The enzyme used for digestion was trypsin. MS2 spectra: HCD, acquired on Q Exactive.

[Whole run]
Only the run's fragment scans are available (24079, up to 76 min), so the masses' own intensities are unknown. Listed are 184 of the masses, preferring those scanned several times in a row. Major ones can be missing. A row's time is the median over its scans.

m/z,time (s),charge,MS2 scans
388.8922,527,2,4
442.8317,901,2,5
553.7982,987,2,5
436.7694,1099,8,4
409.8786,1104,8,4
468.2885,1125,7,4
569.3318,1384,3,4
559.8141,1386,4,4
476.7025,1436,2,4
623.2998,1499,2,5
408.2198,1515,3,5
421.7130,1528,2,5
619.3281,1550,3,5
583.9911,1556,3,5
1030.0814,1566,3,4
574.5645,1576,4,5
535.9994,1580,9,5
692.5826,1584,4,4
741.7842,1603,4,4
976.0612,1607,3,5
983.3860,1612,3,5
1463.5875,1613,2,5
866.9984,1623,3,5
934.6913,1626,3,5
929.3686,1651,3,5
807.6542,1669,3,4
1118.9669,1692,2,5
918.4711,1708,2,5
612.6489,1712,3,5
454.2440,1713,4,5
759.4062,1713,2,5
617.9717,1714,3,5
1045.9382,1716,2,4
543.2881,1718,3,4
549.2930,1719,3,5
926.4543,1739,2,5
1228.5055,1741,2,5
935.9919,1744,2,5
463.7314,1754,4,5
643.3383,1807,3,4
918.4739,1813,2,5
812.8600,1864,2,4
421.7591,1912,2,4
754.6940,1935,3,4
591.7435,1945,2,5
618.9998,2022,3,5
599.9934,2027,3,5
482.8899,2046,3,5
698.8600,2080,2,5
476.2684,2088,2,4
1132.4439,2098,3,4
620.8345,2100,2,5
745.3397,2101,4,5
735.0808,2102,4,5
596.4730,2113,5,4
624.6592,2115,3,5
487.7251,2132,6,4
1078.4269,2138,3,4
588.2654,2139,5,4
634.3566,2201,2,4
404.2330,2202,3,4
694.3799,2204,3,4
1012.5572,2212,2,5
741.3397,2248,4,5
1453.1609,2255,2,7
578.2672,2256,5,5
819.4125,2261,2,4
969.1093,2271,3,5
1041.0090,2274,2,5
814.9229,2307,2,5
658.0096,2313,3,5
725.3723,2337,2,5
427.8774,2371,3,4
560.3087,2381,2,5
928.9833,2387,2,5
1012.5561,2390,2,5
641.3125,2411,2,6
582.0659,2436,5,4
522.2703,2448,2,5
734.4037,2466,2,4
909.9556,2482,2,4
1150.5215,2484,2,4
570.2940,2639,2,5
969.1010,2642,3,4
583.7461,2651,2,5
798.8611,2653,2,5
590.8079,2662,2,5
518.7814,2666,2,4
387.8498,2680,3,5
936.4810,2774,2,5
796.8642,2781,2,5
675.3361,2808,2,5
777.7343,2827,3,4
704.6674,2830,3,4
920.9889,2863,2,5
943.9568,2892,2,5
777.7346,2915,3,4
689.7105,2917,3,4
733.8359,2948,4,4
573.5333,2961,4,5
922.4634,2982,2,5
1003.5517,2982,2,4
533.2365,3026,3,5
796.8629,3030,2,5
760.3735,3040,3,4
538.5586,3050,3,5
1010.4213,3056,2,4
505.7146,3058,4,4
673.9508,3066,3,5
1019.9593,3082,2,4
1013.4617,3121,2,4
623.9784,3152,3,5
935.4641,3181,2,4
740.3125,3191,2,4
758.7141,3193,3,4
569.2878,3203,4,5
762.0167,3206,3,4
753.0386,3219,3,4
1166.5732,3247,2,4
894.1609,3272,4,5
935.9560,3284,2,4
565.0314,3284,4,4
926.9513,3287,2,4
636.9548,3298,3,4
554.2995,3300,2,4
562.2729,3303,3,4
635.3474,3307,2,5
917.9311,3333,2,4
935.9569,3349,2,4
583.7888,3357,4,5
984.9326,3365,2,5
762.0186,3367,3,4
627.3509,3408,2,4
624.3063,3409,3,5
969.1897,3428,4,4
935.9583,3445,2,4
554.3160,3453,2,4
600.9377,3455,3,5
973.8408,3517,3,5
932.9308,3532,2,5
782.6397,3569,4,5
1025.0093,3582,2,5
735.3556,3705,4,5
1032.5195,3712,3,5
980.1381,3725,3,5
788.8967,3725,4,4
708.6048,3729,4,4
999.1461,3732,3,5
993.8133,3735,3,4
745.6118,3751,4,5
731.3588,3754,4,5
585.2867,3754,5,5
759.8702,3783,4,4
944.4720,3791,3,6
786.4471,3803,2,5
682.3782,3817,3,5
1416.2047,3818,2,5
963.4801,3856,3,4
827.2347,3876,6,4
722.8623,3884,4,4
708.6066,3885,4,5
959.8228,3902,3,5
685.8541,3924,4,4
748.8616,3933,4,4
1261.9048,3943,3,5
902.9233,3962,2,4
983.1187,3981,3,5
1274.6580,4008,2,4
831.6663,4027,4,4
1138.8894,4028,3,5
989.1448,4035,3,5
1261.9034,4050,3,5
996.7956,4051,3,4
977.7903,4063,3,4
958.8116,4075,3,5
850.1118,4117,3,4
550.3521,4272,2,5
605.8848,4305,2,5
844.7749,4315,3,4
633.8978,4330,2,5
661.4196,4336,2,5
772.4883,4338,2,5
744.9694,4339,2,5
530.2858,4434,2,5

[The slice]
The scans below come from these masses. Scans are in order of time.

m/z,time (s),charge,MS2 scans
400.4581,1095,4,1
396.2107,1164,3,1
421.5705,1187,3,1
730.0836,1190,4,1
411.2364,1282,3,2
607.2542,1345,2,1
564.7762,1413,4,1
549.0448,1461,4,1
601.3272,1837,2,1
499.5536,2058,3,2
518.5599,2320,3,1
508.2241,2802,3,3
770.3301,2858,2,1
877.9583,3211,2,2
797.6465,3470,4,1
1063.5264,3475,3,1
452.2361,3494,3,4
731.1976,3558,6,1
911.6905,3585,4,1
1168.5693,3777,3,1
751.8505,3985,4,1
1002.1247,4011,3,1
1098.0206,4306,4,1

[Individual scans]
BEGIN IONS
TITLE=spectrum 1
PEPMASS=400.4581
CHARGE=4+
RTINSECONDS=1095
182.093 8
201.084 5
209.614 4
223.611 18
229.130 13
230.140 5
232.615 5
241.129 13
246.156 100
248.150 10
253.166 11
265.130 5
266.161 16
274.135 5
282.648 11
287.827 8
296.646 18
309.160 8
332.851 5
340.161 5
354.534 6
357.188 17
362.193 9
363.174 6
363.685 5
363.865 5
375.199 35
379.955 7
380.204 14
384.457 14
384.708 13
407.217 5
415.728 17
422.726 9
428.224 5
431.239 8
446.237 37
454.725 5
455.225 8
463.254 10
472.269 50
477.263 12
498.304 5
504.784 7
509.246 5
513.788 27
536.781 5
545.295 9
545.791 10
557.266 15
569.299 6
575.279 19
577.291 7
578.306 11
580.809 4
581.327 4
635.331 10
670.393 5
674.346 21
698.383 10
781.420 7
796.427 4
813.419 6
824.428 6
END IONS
Proposed peptide: HKNEM(ox)LRVEAEAR
How sure: 99%
Labelled peaks: 246.156 = y(2), 472.269 = y(8)++, 446.237 = y(4), 375.199 = y(3), 513.788 = y(9)-CH4SO++, 674.346 = y(6), 575.279 = y(5), 357.188 = y(3)-H2O, 415.728 = y(7)++, 266.161 = b(2), 557.266 = y(5)-H2O, 380.204 = b(3), 384.457 = parent-CH4SO++++, 229.130 = y(2)-NH3, 384.708 = parent-CH4SO++++ M+1, 545.791 = y(9)++, 248.150 = b(2)-H2O, 362.193 = b(3)-H2O, 309.160 = b(7)+++, 182.093 = b(3)-NH3++, 577.291 = b(9)++, 363.174 = b(3)-NH3, 813.419 = y(7)-NH3, 428.224 = y(4)-H2O, 536.781 = y(9)-H2O++, 509.246 = b(4), 498.304 = int. LRVE, 454.725 = b(7)-NH3++, 407.217 = y(7)-NH3++

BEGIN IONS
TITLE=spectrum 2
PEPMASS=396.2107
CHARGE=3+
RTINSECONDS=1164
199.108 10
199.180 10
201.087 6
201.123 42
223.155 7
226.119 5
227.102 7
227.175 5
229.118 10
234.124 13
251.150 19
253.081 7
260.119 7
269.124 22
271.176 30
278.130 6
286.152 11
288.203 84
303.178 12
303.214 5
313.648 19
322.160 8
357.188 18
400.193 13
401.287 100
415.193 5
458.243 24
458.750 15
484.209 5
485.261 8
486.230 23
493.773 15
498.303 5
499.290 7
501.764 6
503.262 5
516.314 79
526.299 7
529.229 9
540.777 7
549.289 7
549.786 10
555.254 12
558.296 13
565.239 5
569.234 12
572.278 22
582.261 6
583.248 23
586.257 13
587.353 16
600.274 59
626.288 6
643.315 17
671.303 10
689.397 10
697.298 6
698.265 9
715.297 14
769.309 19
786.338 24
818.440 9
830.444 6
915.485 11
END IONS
Proposed peptide: AERENADIIR
How sure: 99%
Labelled peaks: 401.287 = y(3), 288.203 = y(2), 516.314 = y(4), 600.274 = b(5), 201.123 = int. DI-CO, 271.176 = y(2)-NH3, 786.338 = b(7), 486.230 = b(4), 583.248 = b(5)-NH3, 572.278 = a(5), 769.309 = b(7)-NH3, 357.188 = b(3), 587.353 = y(5), 493.773 = y(8)++, 558.296 = y(9)++, 400.193 = int. REN, 286.152 = int. ER, 549.786 = y(9)-NH3++, 229.118 = int. DI, 199.180 = int. II-CO, 485.261 = y(8)-NH3++, 549.289 = y(9)-H2O++, 499.290 = y(4)-NH3, 201.087 = b(2), 582.261 = b(5)-H2O, 830.444 = y(7), 227.175 = int. II, 415.193 = int. ERE, 498.303 = y(4)-H2O

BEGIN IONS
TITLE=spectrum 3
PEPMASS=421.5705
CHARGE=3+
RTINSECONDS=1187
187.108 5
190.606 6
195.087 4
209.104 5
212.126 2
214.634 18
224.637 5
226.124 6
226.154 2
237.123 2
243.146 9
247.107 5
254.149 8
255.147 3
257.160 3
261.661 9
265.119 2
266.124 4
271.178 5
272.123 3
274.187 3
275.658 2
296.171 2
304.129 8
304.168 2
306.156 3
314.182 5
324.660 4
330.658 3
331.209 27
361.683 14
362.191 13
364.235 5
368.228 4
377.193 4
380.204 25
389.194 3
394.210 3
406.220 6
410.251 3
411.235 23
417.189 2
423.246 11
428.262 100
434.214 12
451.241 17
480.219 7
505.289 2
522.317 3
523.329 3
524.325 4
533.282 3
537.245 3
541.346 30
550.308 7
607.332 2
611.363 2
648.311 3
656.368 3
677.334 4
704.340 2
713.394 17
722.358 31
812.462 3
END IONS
Proposed peptide: (cam)-KGHAVGDIPGVR
How sure: 65%
Competing matches: K(cam)GHAVGDIPGVR (5%)
Localization is not certain.
Labelled peaks for the first candidate: 428.262 = y(4), 722.358 = b(7), 541.346 = y(5), 331.209 = y(3), 380.204 = b(3), 411.235 = y(4)-NH3, 214.634 = y(4)++, 451.241 = b(4), 713.394 = y(7), 361.683 = b(7)++, 362.191 = b(3)-H2O, 434.214 = b(4)-NH3, 423.246 = a(4), 243.146 = b(2), 254.149 = int. PGV, 550.308 = b(5), 226.124 = b(4)++, 190.606 = b(3)++, 271.178 = y(5)++, 314.182 = y(3)-NH3, 209.104 = int. HA, 266.124 = int. GHA, 195.087 = int. GH, 656.368 = y(6), 522.317 = a(5), 410.251 = y(4)-H2O, 533.282 = b(5)-NH3, 257.160 = y(2)-NH3, 272.123 = int. VGD, 274.187 = y(2), 812.462 = y(8), 275.658 = b(5)++, 304.168 = b(6)++, 607.332 = b(6)

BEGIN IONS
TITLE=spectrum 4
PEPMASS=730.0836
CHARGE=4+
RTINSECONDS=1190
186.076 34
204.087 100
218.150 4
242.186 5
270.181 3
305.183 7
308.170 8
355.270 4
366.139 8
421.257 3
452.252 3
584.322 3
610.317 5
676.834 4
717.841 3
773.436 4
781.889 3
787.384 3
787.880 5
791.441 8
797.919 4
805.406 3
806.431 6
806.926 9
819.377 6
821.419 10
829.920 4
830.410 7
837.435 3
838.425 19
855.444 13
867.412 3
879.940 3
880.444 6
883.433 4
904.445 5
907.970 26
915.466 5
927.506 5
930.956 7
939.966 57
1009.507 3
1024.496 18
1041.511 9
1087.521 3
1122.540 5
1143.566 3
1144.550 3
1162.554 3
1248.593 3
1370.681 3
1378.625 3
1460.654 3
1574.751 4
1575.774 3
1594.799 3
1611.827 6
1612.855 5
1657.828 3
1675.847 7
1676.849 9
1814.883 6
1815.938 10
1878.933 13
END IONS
Proposed peptide: IKIM(ox)ESHPNGTFSAK plus an N-glycan near 1241 Da; its composition is open
How sure: 90%
Labelled peaks: 204.087 = ox HexNAc, 939.966 = Y1++, 186.076 = ox HexNAc-H2O, 838.425 = b(7)-NH3, 1878.933 = Y1, 855.444 = b(7), 821.419 = y(8), 1041.511 = Y2++, 1676.849 = Y0 M+1, 366.139 = ox HexHexNAc, 791.441 = b(7)-CH4SO, 1675.847 = Y0, 305.183 = y(3), 242.186 = b(2), 1122.540 = Y3++, 610.317 = y(6), 355.270 = b(3), 218.150 = y(2), 837.435 = b(7)-H2O, 452.252 = y(4), 717.841 = y(13)++, 1370.681 = y(13)-CH4SO, 781.889 = y(14)++

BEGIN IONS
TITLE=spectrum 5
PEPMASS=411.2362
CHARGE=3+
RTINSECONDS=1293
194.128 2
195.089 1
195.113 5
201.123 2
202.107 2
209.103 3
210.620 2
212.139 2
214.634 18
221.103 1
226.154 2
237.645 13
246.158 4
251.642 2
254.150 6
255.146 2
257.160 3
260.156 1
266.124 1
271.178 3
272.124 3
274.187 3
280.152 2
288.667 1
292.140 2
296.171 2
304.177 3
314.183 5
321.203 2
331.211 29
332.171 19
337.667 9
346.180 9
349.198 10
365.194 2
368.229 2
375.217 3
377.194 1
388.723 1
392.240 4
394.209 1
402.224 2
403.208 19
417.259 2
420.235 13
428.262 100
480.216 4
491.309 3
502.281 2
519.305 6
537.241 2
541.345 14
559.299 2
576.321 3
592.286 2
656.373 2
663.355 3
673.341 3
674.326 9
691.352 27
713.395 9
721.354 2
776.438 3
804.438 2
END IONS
Proposed peptide: (+26)-KGHAVGDIPGVR
How sure: 90%
Labelled peaks: 428.262 = y(4), 331.211 = y(3), 691.352 = b(7), 332.171 = b(3)-NH3, 403.208 = b(4)-NH3, 214.634 = y(4)++, 541.345 = y(5), 420.235 = b(4), 349.198 = b(3), 337.667 = b(7)-NH3++, 713.395 = y(7), 346.180 = b(7)++, 674.326 = b(7)-NH3, 519.305 = b(5), 254.150 = int. PGV, 314.183 = y(3)-NH3, 195.113 = b(2)-NH3, 392.240 = a(4), 673.341 = b(7)-H2O, 663.355 = a(7), 274.187 = y(2), 576.321 = b(6), 209.103 = int. HA, 491.309 = a(5), 271.178 = y(5)++, 272.124 = int. VGD, 257.160 = y(2)-NH3, 776.438 = a(8), 321.203 = a(3), 502.281 = b(5)-NH3, 212.139 = b(2), 280.152 = b(6)-NH3++, 202.107 = b(4)-NH3++, 656.373 = y(6), 210.620 = b(4)++, 559.299 = b(6)-NH3, 365.194 = int. GHAV, 804.438 = b(8), 402.224 = b(4)-H2O, 194.128 = b(2)-H2O, 251.642 = b(5)-NH3++, 266.124 = int. GHA, 260.156 = b(5)++, 195.089 = int. GH, 288.667 = b(6)++, 394.209 = b(8)-NH3++

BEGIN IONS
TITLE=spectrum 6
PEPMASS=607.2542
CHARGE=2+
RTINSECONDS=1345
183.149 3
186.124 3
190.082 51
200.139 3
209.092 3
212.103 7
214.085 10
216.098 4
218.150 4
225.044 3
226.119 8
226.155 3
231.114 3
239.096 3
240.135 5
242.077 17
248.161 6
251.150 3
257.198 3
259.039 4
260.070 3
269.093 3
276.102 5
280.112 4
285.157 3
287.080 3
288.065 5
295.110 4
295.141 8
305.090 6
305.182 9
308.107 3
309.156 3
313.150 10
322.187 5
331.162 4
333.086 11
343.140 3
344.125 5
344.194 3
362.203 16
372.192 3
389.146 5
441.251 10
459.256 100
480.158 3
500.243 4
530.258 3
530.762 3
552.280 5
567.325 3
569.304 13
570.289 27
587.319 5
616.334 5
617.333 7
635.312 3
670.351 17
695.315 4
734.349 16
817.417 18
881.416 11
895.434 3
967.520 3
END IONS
Proposed peptide: (cam)-DC(cam)FM(ox)QPGGTK
How sure: 80%
Competing matches: D(cam)C(cam)FM(ox)QPGGTK (5%)
Localization is not certain.
Labelled peaks for the first candidate: 459.256 = y(5), 570.289 = y(6)-NH3, 817.417 = y(8)-CH4SO, 670.351 = y(7)-CH4SO, 362.203 = y(4), 734.349 = y(7), 569.304 = y(6)-H2O, 881.416 = y(8), 333.086 = b(2), 441.251 = y(5)-H2O, 313.150 = int. PGGT, 305.182 = y(3), 226.119 = int. QP, 212.103 = int. PGG, 305.090 = a(2), 248.161 = y(2), 587.319 = y(6), 276.102 = int. M(ox)Q, 280.112 = int. C(cam)F-CO, 295.110 = int. FM(ox), 216.098 = int. GGT, 344.194 = y(4)-H2O, 285.157 = y(6)-H2O++, 308.107 = int. C(cam)F, 480.158 = b(3)

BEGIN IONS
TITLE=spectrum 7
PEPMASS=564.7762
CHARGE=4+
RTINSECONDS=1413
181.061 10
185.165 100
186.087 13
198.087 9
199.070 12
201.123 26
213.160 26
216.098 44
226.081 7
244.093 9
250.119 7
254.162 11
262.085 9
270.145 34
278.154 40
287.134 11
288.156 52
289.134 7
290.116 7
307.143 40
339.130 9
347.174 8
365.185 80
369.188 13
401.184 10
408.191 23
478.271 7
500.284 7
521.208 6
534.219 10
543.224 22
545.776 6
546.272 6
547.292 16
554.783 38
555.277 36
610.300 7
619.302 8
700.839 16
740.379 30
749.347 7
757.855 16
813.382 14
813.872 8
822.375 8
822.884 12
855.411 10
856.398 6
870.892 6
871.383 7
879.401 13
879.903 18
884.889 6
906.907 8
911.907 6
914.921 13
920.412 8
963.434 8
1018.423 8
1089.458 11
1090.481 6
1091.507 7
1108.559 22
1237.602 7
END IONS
Proposed peptide: unknown

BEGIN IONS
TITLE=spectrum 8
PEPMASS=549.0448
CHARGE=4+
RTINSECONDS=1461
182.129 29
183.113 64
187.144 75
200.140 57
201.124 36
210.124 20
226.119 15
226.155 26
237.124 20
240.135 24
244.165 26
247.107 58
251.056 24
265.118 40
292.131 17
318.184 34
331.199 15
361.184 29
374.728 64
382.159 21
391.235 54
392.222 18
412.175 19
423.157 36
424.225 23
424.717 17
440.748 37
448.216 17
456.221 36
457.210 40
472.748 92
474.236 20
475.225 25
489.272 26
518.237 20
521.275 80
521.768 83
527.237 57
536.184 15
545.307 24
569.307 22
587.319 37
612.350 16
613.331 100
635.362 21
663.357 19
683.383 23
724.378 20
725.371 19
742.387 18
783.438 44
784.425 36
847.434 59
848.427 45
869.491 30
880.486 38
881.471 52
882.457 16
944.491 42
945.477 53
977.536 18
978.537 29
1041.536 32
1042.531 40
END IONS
Proposed peptide: TRKNYLAWYQQKPGQSPK
How sure: 90%
Labelled peaks: 613.331 = y(6), 847.434 = y(14)++, 869.491 = y(8), 244.165 = y(2), 226.155 = y(2)-H2O, 635.362 = a(5), 663.357 = b(5), 331.199 = y(3)

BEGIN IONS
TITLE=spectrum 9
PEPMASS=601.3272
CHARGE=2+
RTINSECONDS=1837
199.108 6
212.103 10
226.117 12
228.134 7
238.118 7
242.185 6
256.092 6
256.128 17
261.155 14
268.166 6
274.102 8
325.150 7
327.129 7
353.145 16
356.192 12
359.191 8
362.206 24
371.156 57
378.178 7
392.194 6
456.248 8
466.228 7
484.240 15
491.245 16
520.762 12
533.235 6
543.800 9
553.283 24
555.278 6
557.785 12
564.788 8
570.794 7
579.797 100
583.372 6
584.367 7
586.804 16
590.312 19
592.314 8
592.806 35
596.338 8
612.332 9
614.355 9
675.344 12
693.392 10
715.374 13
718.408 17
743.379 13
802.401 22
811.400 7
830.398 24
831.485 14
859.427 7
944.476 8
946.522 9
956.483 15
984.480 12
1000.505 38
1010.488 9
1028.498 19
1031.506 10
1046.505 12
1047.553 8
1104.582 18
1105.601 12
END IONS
Proposed peptide: PGTDIKVETNK
How sure: 99%
Labelled peaks: 371.156 = b(4), 592.806 = parent-NH3++, 362.206 = y(3), 590.312 = y(5), 1104.582 = y(10), 256.128 = b(3), 718.408 = y(6), 491.245 = y(4), 353.145 = b(4)-H2O, 484.240 = b(5), 261.155 = y(2), 831.485 = y(7), 693.392 = b(7)-H2O, 612.332 = b(6), 946.522 = y(8), 543.800 = y(10)-H2O++, 1047.553 = y(9), 274.102 = int. GTD, 456.248 = a(5), 592.314 = parent-H2O++, 466.228 = b(5)-H2O, 228.134 = a(3), 238.118 = b(3)-H2O, 256.092 = int. GTD-H2O

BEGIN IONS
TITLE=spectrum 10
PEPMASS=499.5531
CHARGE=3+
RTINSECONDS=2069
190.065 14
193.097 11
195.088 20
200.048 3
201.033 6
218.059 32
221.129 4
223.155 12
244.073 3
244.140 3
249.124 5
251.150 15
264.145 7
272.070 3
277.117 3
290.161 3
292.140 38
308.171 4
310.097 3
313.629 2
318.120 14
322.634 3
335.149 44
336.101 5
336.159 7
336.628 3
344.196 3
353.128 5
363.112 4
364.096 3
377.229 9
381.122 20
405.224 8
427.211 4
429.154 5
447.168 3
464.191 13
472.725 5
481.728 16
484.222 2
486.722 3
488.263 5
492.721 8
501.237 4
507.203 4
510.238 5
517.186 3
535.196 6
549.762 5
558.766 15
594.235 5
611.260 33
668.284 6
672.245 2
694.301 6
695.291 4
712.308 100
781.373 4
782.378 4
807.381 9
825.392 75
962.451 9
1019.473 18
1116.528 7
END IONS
Proposed peptide: C(cam)GYPGHLTFEC(cam)R
How sure: 99%
Labelled peaks: 712.308 = y(5), 825.392 = y(6), 335.149 = y(2), 292.140 = int. PGH, 611.260 = y(4), 218.059 = b(2), 195.088 = int. GH, 381.122 = b(3), 1019.473 = y(8), 481.728 = y(7)++, 251.150 = int. HL, 558.766 = y(9)++, 190.065 = a(2), 318.120 = y(2)-NH3, 464.191 = y(3), 223.155 = int. HL-CO, 807.381 = y(6)-H2O, 962.451 = y(7), 405.224 = int. PGHL, 1116.528 = y(9), 694.301 = y(5)-H2O, 535.196 = b(5), 353.128 = a(3), 510.238 = y(8)++, 549.762 = y(9)-H2O++, 249.124 = int. TF, 472.725 = y(7)-H2O++, 594.235 = y(4)-NH3, 507.203 = a(5), 308.171 = int. GHL, 363.112 = b(3)-H2O, 221.129 = int. TF-CO, 501.237 = y(8)-H2O++, 517.186 = b(5)-H2O, 277.117 = int. FE, 336.628 = b(6)++, 200.048 = b(2)-H2O, 447.168 = y(3)-NH3

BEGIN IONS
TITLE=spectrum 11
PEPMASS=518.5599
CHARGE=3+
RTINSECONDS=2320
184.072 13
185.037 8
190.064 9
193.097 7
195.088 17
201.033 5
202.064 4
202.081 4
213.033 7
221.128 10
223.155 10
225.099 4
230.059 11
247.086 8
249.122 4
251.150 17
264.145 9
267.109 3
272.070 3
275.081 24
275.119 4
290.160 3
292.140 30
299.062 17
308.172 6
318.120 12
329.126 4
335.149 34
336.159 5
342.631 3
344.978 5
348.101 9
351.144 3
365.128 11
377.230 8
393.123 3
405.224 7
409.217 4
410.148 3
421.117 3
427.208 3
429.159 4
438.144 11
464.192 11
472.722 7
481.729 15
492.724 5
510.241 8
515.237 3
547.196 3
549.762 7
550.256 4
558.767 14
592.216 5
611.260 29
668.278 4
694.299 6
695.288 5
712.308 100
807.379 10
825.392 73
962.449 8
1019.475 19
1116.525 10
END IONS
Relative to scan 10, the neutral mass is about 57.02 Da heavier. Shared peaks include scan 10's y(5), y(6), y(7), y(7)++, y(8), y(8)++, y(9) and y(9)++. Moved by the same mass: scan 10's b(2) to 275.081, b(3) to 438.144, b(5) to 592.216.
Proposed peptide: (cam)-C(cam)GYPGHLTFEC(cam)R
How sure: 75%
Labelled peaks: 712.308 = y(5), 825.392 = y(6), 335.149 = y(2), 292.140 = int. PGH, 611.260 = y(4), 275.081 = b(2), 1019.475 = y(8), 251.150 = int. HL, 195.088 = int. GH, 481.729 = y(7)++, 558.767 = y(9)++, 318.120 = y(2)-NH3, 438.144 = b(3), 464.192 = y(3), 223.155 = int. HL-CO, 221.128 = int. TF-CO, 807.379 = y(6)-H2O, 1116.525 = y(9), 190.064 = a(1), 962.449 = y(7), 510.241 = y(8)++, 247.086 = a(2), 405.224 = int. PGHL, 549.762 = y(9)-H2O++, 472.722 = y(7)-H2O++, 308.172 = int. GHL, 694.299 = y(5)-H2O, 695.288 = y(5)-NH3, 592.216 = b(5), 550.256 = y(9)-NH3++, 249.122 = int. TF, 409.217 = int. GHLT, 410.148 = a(3)

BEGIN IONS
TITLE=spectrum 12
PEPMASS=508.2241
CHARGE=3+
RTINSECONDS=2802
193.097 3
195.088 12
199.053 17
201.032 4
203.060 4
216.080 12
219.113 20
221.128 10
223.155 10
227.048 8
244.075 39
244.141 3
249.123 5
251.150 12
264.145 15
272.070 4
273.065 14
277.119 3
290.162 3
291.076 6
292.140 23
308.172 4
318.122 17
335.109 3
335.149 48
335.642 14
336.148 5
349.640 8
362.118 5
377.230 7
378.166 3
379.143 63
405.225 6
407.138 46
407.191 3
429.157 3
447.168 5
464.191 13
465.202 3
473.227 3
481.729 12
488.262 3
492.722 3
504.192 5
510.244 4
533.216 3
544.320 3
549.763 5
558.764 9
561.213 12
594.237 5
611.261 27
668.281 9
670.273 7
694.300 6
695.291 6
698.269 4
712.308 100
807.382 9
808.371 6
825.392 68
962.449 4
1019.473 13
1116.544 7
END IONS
Against scan 10, the neutral mass is about 26.01 Da heavier. Shared peaks include that scan's y(4), y(5), y(6), y(7), y(7)++, y(8), y(8)++ and y(9)++. Moved by the same mass, divided by the ion's charge: that scan's b(2) to 244.075, b(3) to 407.138, b(5) to 561.213, b(6)++ to 349.640.
Proposed peptide: (+26)-C(cam)GYPGHLTFEC(cam)R
How sure: 90%
Labelled peaks: 712.308 = y(5), 825.392 = y(6), 379.143 = a(3), 335.149 = y(2), 407.138 = b(3), 244.075 = b(2), 611.261 = y(4), 292.140 = int. PGH, 318.122 = y(2)-NH3, 1019.473 = y(8), 464.191 = y(3), 561.213 = b(5), 195.088 = int. GH, 481.729 = y(7)++, 216.080 = a(2), 251.150 = int. HL, 223.155 = int. HL-CO, 221.128 = int. TF-CO, 807.382 = y(6)-H2O, 558.764 = y(9)++, 349.640 = b(6)++, 670.273 = a(6), 405.225 = int. PGHL, 808.371 = y(6)-NH3, 694.300 = y(5)-H2O, 504.192 = b(4), 249.123 = int. TF, 447.168 = y(3)-NH3, 594.237 = y(4)-NH3, 549.763 = y(9)-H2O++, 308.172 = int. GHL, 510.244 = y(8)++, 698.269 = b(6), 962.449 = y(7), 533.216 = a(5), 277.119 = int. FE, 378.166 = int. TFE

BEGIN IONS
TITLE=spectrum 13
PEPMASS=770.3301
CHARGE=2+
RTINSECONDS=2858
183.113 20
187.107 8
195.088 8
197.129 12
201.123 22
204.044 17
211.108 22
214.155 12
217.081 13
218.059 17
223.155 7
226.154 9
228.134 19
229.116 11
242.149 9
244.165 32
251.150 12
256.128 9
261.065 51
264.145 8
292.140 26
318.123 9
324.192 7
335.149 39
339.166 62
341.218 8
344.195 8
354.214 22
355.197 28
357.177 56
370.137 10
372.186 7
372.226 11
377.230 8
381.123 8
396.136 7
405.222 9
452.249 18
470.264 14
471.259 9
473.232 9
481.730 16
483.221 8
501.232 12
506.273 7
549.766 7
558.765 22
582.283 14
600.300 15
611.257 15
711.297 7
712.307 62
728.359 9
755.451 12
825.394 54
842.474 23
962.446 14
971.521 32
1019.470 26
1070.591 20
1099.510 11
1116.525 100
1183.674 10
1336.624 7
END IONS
Against scan 10, the neutral mass is about 43.01 Da heavier. The peaks in common include scan 10's y(4), y(5), y(6), y(7), y(7)++, y(8), y(9) and y(9)++. Moved by the same mass: that scan's b(2) to 261.065.
Proposed peptide: (carb)-C(cam)GYPGHLTFEC(cam)R
How sure: 90%
Labelled peaks: 1116.525 = y(9), 712.307 = y(5), 825.394 = y(6), 261.065 = b(2), 335.149 = y(2), 1019.470 = y(8), 292.140 = int. PGH, 558.765 = y(9)++, 204.044 = b(1), 481.730 = y(7)++, 611.257 = y(4), 962.446 = y(7), 501.232 = y(8)-H2O++, 1099.510 = y(9)-NH3, 405.222 = int. PGHL, 318.123 = y(2)-NH3, 1336.624 = y(11), 506.273 = int. PGHLT, 396.136 = a(3), 549.766 = y(9)-H2O++

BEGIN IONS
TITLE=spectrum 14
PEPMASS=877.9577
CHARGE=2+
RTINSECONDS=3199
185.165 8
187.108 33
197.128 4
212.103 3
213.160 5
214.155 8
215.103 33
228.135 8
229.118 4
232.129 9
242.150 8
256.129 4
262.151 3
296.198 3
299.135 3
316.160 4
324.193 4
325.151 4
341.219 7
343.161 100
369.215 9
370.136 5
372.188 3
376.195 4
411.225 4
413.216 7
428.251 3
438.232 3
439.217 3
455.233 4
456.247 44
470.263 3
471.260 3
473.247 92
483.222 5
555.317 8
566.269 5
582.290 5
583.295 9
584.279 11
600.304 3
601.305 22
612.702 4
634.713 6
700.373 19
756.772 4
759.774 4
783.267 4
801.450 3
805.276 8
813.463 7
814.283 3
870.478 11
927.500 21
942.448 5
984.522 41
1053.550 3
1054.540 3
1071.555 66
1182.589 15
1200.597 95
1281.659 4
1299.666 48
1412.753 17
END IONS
Proposed peptide: GEVGLLDNSGGVIYAYK
How sure: 55%
Labelled peaks: 343.161 = b(4), 1071.555 = y(10), 1299.666 = y(12), 456.247 = b(5), 1412.753 = y(13), 870.478 = y(8), 813.463 = y(7), 325.151 = b(4)-H2O, 1281.659 = y(12)-H2O, 1053.550 = y(10)-H2O, 428.251 = a(5)

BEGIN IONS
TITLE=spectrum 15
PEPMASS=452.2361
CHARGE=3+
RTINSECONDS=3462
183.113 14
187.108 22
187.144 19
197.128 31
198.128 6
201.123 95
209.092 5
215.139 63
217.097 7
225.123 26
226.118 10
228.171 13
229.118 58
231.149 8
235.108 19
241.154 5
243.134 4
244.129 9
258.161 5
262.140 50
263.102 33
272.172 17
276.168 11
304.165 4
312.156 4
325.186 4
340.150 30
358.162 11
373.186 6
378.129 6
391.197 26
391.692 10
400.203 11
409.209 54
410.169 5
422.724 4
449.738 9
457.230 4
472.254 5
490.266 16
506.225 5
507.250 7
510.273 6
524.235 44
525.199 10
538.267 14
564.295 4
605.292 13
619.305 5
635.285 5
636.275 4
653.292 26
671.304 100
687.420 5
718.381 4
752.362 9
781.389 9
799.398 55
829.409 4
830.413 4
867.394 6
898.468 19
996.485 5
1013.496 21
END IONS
Proposed peptide: VELDVKFDFDK
How sure: 99%
Labelled peaks: 671.304 = y(5), 201.123 = a(2), 215.139 = int. EL-CO, 229.118 = b(2), 799.398 = y(6), 409.209 = y(3), 262.140 = y(2), 524.235 = y(4), 263.102 = int. FD, 340.150 = int. ELD-H2O, 653.292 = y(5)-H2O, 225.123 = int. EL-H2O, 391.197 = y(3)-H2O, 1013.496 = y(8), 898.468 = y(7), 235.108 = int. FD-CO, 490.266 = int. DVKF, 538.267 = int. KFDF, 228.171 = int. VK, 358.162 = int. ELD, 400.203 = y(6)++, 391.692 = y(6)-NH3++, 525.199 = int. FDFD, 244.129 = y(2)-H2O, 449.738 = y(7)++, 781.389 = y(6)-H2O, 507.250 = y(8)++, 378.129 = int. DFD, 410.169 = int. FDF, 506.225 = y(4)-H2O, 619.305 = y(10)-H2O++, 243.134 = int. EL, 457.230 = b(4)

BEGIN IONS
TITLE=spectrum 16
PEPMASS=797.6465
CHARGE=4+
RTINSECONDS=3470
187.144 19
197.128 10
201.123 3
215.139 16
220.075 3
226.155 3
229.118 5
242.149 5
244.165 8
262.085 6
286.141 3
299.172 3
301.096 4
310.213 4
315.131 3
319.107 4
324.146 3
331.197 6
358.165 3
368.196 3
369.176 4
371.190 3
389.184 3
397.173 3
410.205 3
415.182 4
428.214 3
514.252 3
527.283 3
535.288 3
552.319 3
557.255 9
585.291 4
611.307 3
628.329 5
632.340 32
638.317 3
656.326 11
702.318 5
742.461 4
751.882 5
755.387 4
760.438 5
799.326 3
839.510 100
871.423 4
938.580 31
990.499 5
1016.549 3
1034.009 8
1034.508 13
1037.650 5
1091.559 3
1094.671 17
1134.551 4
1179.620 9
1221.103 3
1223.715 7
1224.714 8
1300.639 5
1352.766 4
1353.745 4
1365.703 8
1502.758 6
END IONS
Proposed peptide: ITITC(cam)SASSSISSNYLHWYQQKPGFSPK
How sure: 90%
Labelled peaks: 632.340 = y(6), 187.144 = a(2), 215.139 = b(2), 1034.508 = y(17)++ M+1, 197.128 = b(2)-H2O, 1179.620 = y(10), 1365.703 = y(11), 244.165 = y(2), 1034.009 = y(17)++, 331.197 = y(3), 1502.758 = y(12), 760.438 = y(7), 751.882 = y(12)++, 990.499 = y(16)++, 319.107 = int. C(cam)SA, 310.213 = b(3)-H2O, 301.096 = int. C(cam)SA-H2O, 389.184 = int. PGFS, 1016.549 = y(9), 226.155 = y(2)-H2O, 1221.103 = y(21)++, 535.288 = y(5)

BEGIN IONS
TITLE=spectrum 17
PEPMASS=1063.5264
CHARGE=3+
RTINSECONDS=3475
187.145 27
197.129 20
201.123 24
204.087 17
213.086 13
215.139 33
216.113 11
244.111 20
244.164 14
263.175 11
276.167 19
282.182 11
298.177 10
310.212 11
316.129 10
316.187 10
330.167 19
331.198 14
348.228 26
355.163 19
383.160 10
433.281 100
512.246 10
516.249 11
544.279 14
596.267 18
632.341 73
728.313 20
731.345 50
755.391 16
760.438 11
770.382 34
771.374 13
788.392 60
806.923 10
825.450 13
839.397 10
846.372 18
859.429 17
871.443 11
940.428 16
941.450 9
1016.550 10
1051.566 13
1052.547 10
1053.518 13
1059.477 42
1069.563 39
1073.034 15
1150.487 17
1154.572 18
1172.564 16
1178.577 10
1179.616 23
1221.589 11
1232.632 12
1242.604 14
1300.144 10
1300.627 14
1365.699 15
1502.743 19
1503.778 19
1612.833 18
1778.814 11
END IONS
Compared with scan 16, this peptide measures about 1.00 Da heavier. Recurring here: scan 16's y(2), y(3), y(6), y(7), y(9), y(10), y(11) and y(12). Moved by the same mass, divided by the ion's charge: that scan's y(21)++ to 1221.589.
Proposed peptide: ITITC(cam)SASSSISSN(deam)YLHWYQQKPGFSPK
How sure: 55%
Competing matches: ITITC(cam)SASSSISSNYLHWYQQKPGFSPK selected as M+1 (35%)
The extra dalton could be deamidation or an isotope peak.
Labelled peaks for the first candidate: 632.341 = y(6), 215.139 = b(2), 187.145 = a(2), 1179.616 = y(10), 197.129 = b(2)-H2O, 1502.743 = y(12), 1365.699 = y(11), 331.198 = y(3), 244.164 = y(2), 1300.627 = y(23)++, 310.212 = b(3)-H2O, 760.438 = y(7), 1221.589 = y(21)++, 316.187 = int. TIT, 1016.550 = y(9), 298.177 = int. TIT-H2O

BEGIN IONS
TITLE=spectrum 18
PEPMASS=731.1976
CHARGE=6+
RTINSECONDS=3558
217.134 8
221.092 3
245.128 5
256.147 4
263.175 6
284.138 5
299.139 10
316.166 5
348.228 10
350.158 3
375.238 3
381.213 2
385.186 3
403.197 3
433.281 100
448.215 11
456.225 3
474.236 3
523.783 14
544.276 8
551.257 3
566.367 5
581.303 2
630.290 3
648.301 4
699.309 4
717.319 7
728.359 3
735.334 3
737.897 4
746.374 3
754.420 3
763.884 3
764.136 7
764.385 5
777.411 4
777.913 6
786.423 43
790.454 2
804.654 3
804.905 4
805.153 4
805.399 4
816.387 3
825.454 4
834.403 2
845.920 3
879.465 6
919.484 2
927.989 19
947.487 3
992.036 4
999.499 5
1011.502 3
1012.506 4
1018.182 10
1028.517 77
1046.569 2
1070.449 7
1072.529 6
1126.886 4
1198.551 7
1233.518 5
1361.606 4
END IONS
Proposed peptide: GIPFASASSSVYYGSYSRPYGSDKPWPSLLDKEREESLR
How sure: 90%
Labelled peaks: 786.423 = y(13)++, 927.989 = y(15)++, 523.783 = y(8)++, 1018.182 = y(26)+++, 777.913 = y(13)-NH3++, 1072.529 = y(27)+++, 879.465 = y(14)++, 316.166 = int. PFA, 737.897 = y(12)++, 992.036 = y(16)++, 777.411 = y(13)-H2O++, 1126.886 = y(28)+++, 648.301 = int. PYGSDK, 474.236 = int. PFASA, 403.197 = int. PFAS, 728.359 = parent-NH3^6, 375.238 = y(3), 581.303 = y(9)++, 1046.569 = y(8), 919.484 = y(15)-NH3++

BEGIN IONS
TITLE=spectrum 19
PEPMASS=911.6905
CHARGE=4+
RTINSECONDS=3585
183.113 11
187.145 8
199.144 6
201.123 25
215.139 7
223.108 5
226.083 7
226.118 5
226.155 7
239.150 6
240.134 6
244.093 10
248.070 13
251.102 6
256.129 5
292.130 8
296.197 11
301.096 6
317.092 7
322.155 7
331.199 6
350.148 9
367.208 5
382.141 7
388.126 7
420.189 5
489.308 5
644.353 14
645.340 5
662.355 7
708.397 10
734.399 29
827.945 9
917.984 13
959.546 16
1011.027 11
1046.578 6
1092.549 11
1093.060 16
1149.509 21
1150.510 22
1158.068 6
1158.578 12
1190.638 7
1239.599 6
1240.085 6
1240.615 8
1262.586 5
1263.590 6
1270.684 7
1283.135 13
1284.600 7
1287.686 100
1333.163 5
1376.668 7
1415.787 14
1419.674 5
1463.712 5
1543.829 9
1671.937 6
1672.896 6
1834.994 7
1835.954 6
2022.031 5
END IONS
Proposed peptide: VTISC(cam)SASSSVSYMYWYQQKPGSSPKPWIYR
How sure: 99%
Labelled peaks: 1287.686 = y(11), 734.399 = y(5), 201.123 = b(2), 959.546 = y(7), 1093.060 = y(17)++ M+1, 1415.787 = y(12), 644.353 = y(11)++, 248.070 = int. SC(cam), 1283.135 = y(20)++, 917.984 = y(15)++, 1158.578 = y(18)++ M+1, 1011.027 = y(16)++, 183.113 = b(2)-H2O, 1092.549 = y(17)++, 296.197 = b(3)-H2O, 708.397 = y(12)++, 350.148 = int. YW, 827.945 = y(14)-NH3++, 1543.829 = y(13), 187.145 = int. TI-CO, 292.130 = int. YQ, 1190.638 = y(10), 226.155 = int. KP, 382.141 = int. SYM, 322.155 = int. YW-CO, 1834.994 = y(15), 215.139 = int. TI, 1158.068 = y(18)++, 1239.599 = y(19)++, 1046.578 = y(8), 251.102 = int. SY, 223.108 = int. SY-CO, 420.189 = int. YQQ, 1419.674 = y(23)++

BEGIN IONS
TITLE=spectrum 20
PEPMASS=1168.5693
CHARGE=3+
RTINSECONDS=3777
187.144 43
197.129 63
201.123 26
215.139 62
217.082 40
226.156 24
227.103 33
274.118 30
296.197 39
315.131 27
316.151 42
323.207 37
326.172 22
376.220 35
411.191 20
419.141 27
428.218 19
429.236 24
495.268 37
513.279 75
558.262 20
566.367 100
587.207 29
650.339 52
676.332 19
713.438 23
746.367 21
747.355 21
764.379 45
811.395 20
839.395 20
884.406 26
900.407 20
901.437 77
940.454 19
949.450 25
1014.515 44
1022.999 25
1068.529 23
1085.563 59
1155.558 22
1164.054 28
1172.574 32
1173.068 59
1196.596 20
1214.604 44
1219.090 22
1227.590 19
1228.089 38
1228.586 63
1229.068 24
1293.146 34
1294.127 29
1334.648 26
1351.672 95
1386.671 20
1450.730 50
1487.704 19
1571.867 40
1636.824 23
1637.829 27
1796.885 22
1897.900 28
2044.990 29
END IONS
Proposed peptide: LTVDTDSWLQGEIFTC(cam)SVVHEALHNHHTQK selected as M+1
How sure: 70%
Competing matches: LTVDTDSWLQ(deam)GEIFTC(cam)SVVHEALHNHHTQK (15%)
The extra dalton could be deamidation or an isotope peak.
Labelled peaks for the first candidate: 1351.672 = y(11), 901.437 = y(7), 513.279 = y(4), 197.129 = b(2)-H2O, 1228.586 = y(21)-NH3++ M+1, 215.139 = b(2), 1173.068 = y(20)++ M+1, 1085.563 = y(9), 650.339 = y(5), 1450.730 = y(12), 764.379 = y(6), 1014.515 = y(8), 1214.604 = y(10), 187.144 = a(2), 316.151 = int. TVD, 217.082 = int. DT, 296.197 = b(3)-H2O, 1228.089 = y(21)-NH3++, 495.268 = y(4)-H2O, 376.220 = y(3), 1293.146 = y(22)++, 1172.574 = y(20)++, 274.118 = int. SW, 2044.990 = y(17), 1897.900 = y(16), 1164.054 = y(20)-NH3++, 315.131 = int. QGE, 419.141 = int. DTDS, 1637.829 = y(14) M+1, 1334.648 = y(11)-NH3, 884.406 = y(7)-NH3, 201.123 = int. TV, 949.450 = y(16)++, 1022.999 = y(17)++, 429.236 = b(4), 1068.529 = y(9)-NH3, 1636.824 = y(14), 1796.885 = y(15), 747.355 = y(6)-NH3, 746.367 = y(6)-H2O, 900.407 = b(8)-H2O, 1196.596 = y(10)-H2O, 1227.590 = y(21)-H2O++, 940.454 = y(16)-H2O++, 676.332 = y(11)++

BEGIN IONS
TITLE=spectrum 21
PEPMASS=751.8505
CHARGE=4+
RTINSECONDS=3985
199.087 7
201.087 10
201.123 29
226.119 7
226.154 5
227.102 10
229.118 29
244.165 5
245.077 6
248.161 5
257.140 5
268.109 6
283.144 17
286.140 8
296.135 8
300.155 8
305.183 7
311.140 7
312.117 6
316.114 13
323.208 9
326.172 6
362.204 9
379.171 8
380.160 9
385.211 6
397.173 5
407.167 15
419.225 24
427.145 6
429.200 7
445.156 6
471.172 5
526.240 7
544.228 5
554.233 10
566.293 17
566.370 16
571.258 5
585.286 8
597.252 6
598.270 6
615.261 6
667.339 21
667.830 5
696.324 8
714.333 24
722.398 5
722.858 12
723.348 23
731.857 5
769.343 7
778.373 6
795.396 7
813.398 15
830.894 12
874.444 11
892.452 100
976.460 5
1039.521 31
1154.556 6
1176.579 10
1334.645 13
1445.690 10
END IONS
Proposed peptide: none found

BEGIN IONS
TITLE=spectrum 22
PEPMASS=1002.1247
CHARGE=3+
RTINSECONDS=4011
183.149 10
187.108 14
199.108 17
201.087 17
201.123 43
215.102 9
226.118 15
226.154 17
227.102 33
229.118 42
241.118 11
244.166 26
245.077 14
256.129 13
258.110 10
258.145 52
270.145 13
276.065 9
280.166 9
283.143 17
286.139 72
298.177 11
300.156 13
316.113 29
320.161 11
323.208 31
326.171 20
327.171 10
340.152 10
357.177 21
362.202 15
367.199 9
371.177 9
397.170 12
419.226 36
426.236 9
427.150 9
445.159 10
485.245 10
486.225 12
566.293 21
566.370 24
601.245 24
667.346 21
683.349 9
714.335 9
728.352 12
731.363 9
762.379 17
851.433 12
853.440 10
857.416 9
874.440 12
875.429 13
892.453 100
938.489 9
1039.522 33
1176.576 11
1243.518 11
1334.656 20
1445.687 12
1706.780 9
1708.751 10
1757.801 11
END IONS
Proposed peptide: (cam)-VEAEDLGVYYC(cam)WQGTHFPQTFGGGTK
How sure: 55%
Competing matches: VE(cam)AEDLGVYYC(cam)WQGTHFPQTFGGGTK (10%); VEAE(cam)DLGVYYC(cam)WQGTHFPQTFGGGTK (5%)
Localization is not certain.
Labelled peaks for the first candidate: 892.453 = y(9), 286.139 = b(2), 258.145 = a(2), 201.123 = int. DL-CO, 229.118 = int. DL, 419.226 = y(5), 1039.522 = y(10), 316.113 = int. AED, 601.245 = b(5), 357.177 = b(3), 566.293 = y(6), 667.346 = y(7), 1334.656 = y(13), 201.087 = int. EA, 226.118 = int. PQ, 362.202 = y(4), 245.077 = int. ED, 875.429 = y(9)-NH3, 1445.687 = y(14)-NH3, 486.225 = b(4), 874.440 = y(9)-H2O, 320.161 = int. GVY, 1176.576 = y(11), 445.159 = int. EAED, 714.335 = b(6)

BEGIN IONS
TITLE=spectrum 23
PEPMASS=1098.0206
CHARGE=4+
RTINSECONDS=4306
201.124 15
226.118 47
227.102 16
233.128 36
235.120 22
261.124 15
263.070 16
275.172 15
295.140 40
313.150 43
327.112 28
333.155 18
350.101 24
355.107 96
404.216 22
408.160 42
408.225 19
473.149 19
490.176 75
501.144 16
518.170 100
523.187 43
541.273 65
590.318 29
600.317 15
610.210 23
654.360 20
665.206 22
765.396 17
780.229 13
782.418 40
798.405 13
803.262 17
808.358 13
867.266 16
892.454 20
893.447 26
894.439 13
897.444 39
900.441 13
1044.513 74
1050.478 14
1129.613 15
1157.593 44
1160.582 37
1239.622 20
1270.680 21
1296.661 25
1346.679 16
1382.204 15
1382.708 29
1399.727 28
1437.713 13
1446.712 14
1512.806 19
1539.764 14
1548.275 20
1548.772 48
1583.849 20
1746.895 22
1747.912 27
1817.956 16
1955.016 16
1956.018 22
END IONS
Proposed peptide: C(cam)NPYMDSPQSIGFQATISAPHMHAYALELLFDQLHEGAK selected as M+1
How sure: 55%
Competing matches: C(cam)NPYMDSPQSIGFQ(deam)ATISAPHMHAYALELLFDQLHEGAK (15%); C(cam)N(deam)PYMDSPQSIGFQATISAPHMHAYALELLFDQLHEGAK (10%); C(cam)NPYMDSPQ(deam)SIGFQATISAPHMHAYALELLFDQLHEGAK (10%)
Labelled peaks for the first candidate: 518.170 = b(4)-NH3, 355.107 = b(3)-NH3, 1044.513 = y(9), 541.273 = y(5), 1548.772 = y(28)++ M+1, 226.118 = int. PQ, 1157.593 = y(10), 313.150 = int. SPQ, 295.140 = int. SPQ-H2O, 782.418 = y(7), 897.444 = y(8), 1160.582 = y(20)++, 233.128 = int. PY-CO, 1382.708 = y(12)-NH3, 1399.727 = y(12), 1747.912 = y(15) M+1, 1956.018 = y(17) M+1, 1746.895 = y(15), 235.120 = int. PH, 404.216 = y(4), 1270.680 = y(11), 654.360 = y(6), 1239.622 = y(22)++, 1548.275 = y(28)++, 1583.849 = y(14), 1512.806 = y(13), 333.155 = int. GFQ, 765.396 = y(7)-NH3, 1817.956 = y(16), 1346.679 = y(24)++, 1955.016 = y(17), 261.124 = int. PY, 201.124 = y(2)-NH3, 275.172 = y(3), 1382.204 = y(25)++, 1539.764 = y(28)-NH3++, 1437.713 = y(26)-NH3++

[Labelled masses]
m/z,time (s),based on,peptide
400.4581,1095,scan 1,HKNEM(ox)LRVEAEAR
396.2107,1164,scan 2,AERENADIIR
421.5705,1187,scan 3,(cam)-KGHAVGDIPGVR (uncertain)
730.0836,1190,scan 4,IKIM(ox)ESHPNGTFSAK plus an N-glycan near 1241 Da; its composition is open
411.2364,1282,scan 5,(+26)-KGHAVGDIPGVR
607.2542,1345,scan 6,(cam)-DC(cam)FM(ox)QPGGTK (site uncertain)
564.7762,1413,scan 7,unlabelled
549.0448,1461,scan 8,TRKNYLAWYQQKPGQSPK
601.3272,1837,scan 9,PGTDIKVETNK
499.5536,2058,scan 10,C(cam)GYPGHLTFEC(cam)R
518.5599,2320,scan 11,(cam)-C(cam)GYPGHLTFEC(cam)R (uncertain)
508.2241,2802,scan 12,(+26)-C(cam)GYPGHLTFEC(cam)R
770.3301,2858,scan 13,(carb)-C(cam)GYPGHLTFEC(cam)R
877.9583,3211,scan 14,GEVGLLDNSGGVIYAYK (uncertain)
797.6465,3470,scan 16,ITITC(cam)SASSSISSNYLHWYQQKPGFSPK
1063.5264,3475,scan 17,ITITC(cam)SASSSISSN(deam)YLHWYQQKPGFSPK (uncertain)
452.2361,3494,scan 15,VELDVKFDFDK
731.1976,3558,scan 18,GIPFASASSSVYYGSYSRPYGSDKPWPSLLDKEREESLR
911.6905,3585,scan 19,VTISC(cam)SASSSVSYMYWYQQKPGSSPKPWIYR
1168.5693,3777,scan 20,LTVDTDSWLQGEIFTC(cam)SVVHEALHNHHTQK selected as M+1 (uncertain)
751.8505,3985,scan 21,unlabelled
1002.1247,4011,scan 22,(cam)-VEAEDLGVYYC(cam)WQGTHFPQTFGGGTK (uncertain)
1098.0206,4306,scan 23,C(cam)NPYMDSPQSIGFQATISAPHMHAYALELLFDQLHEGAK selected as M+1 (modification uncertain)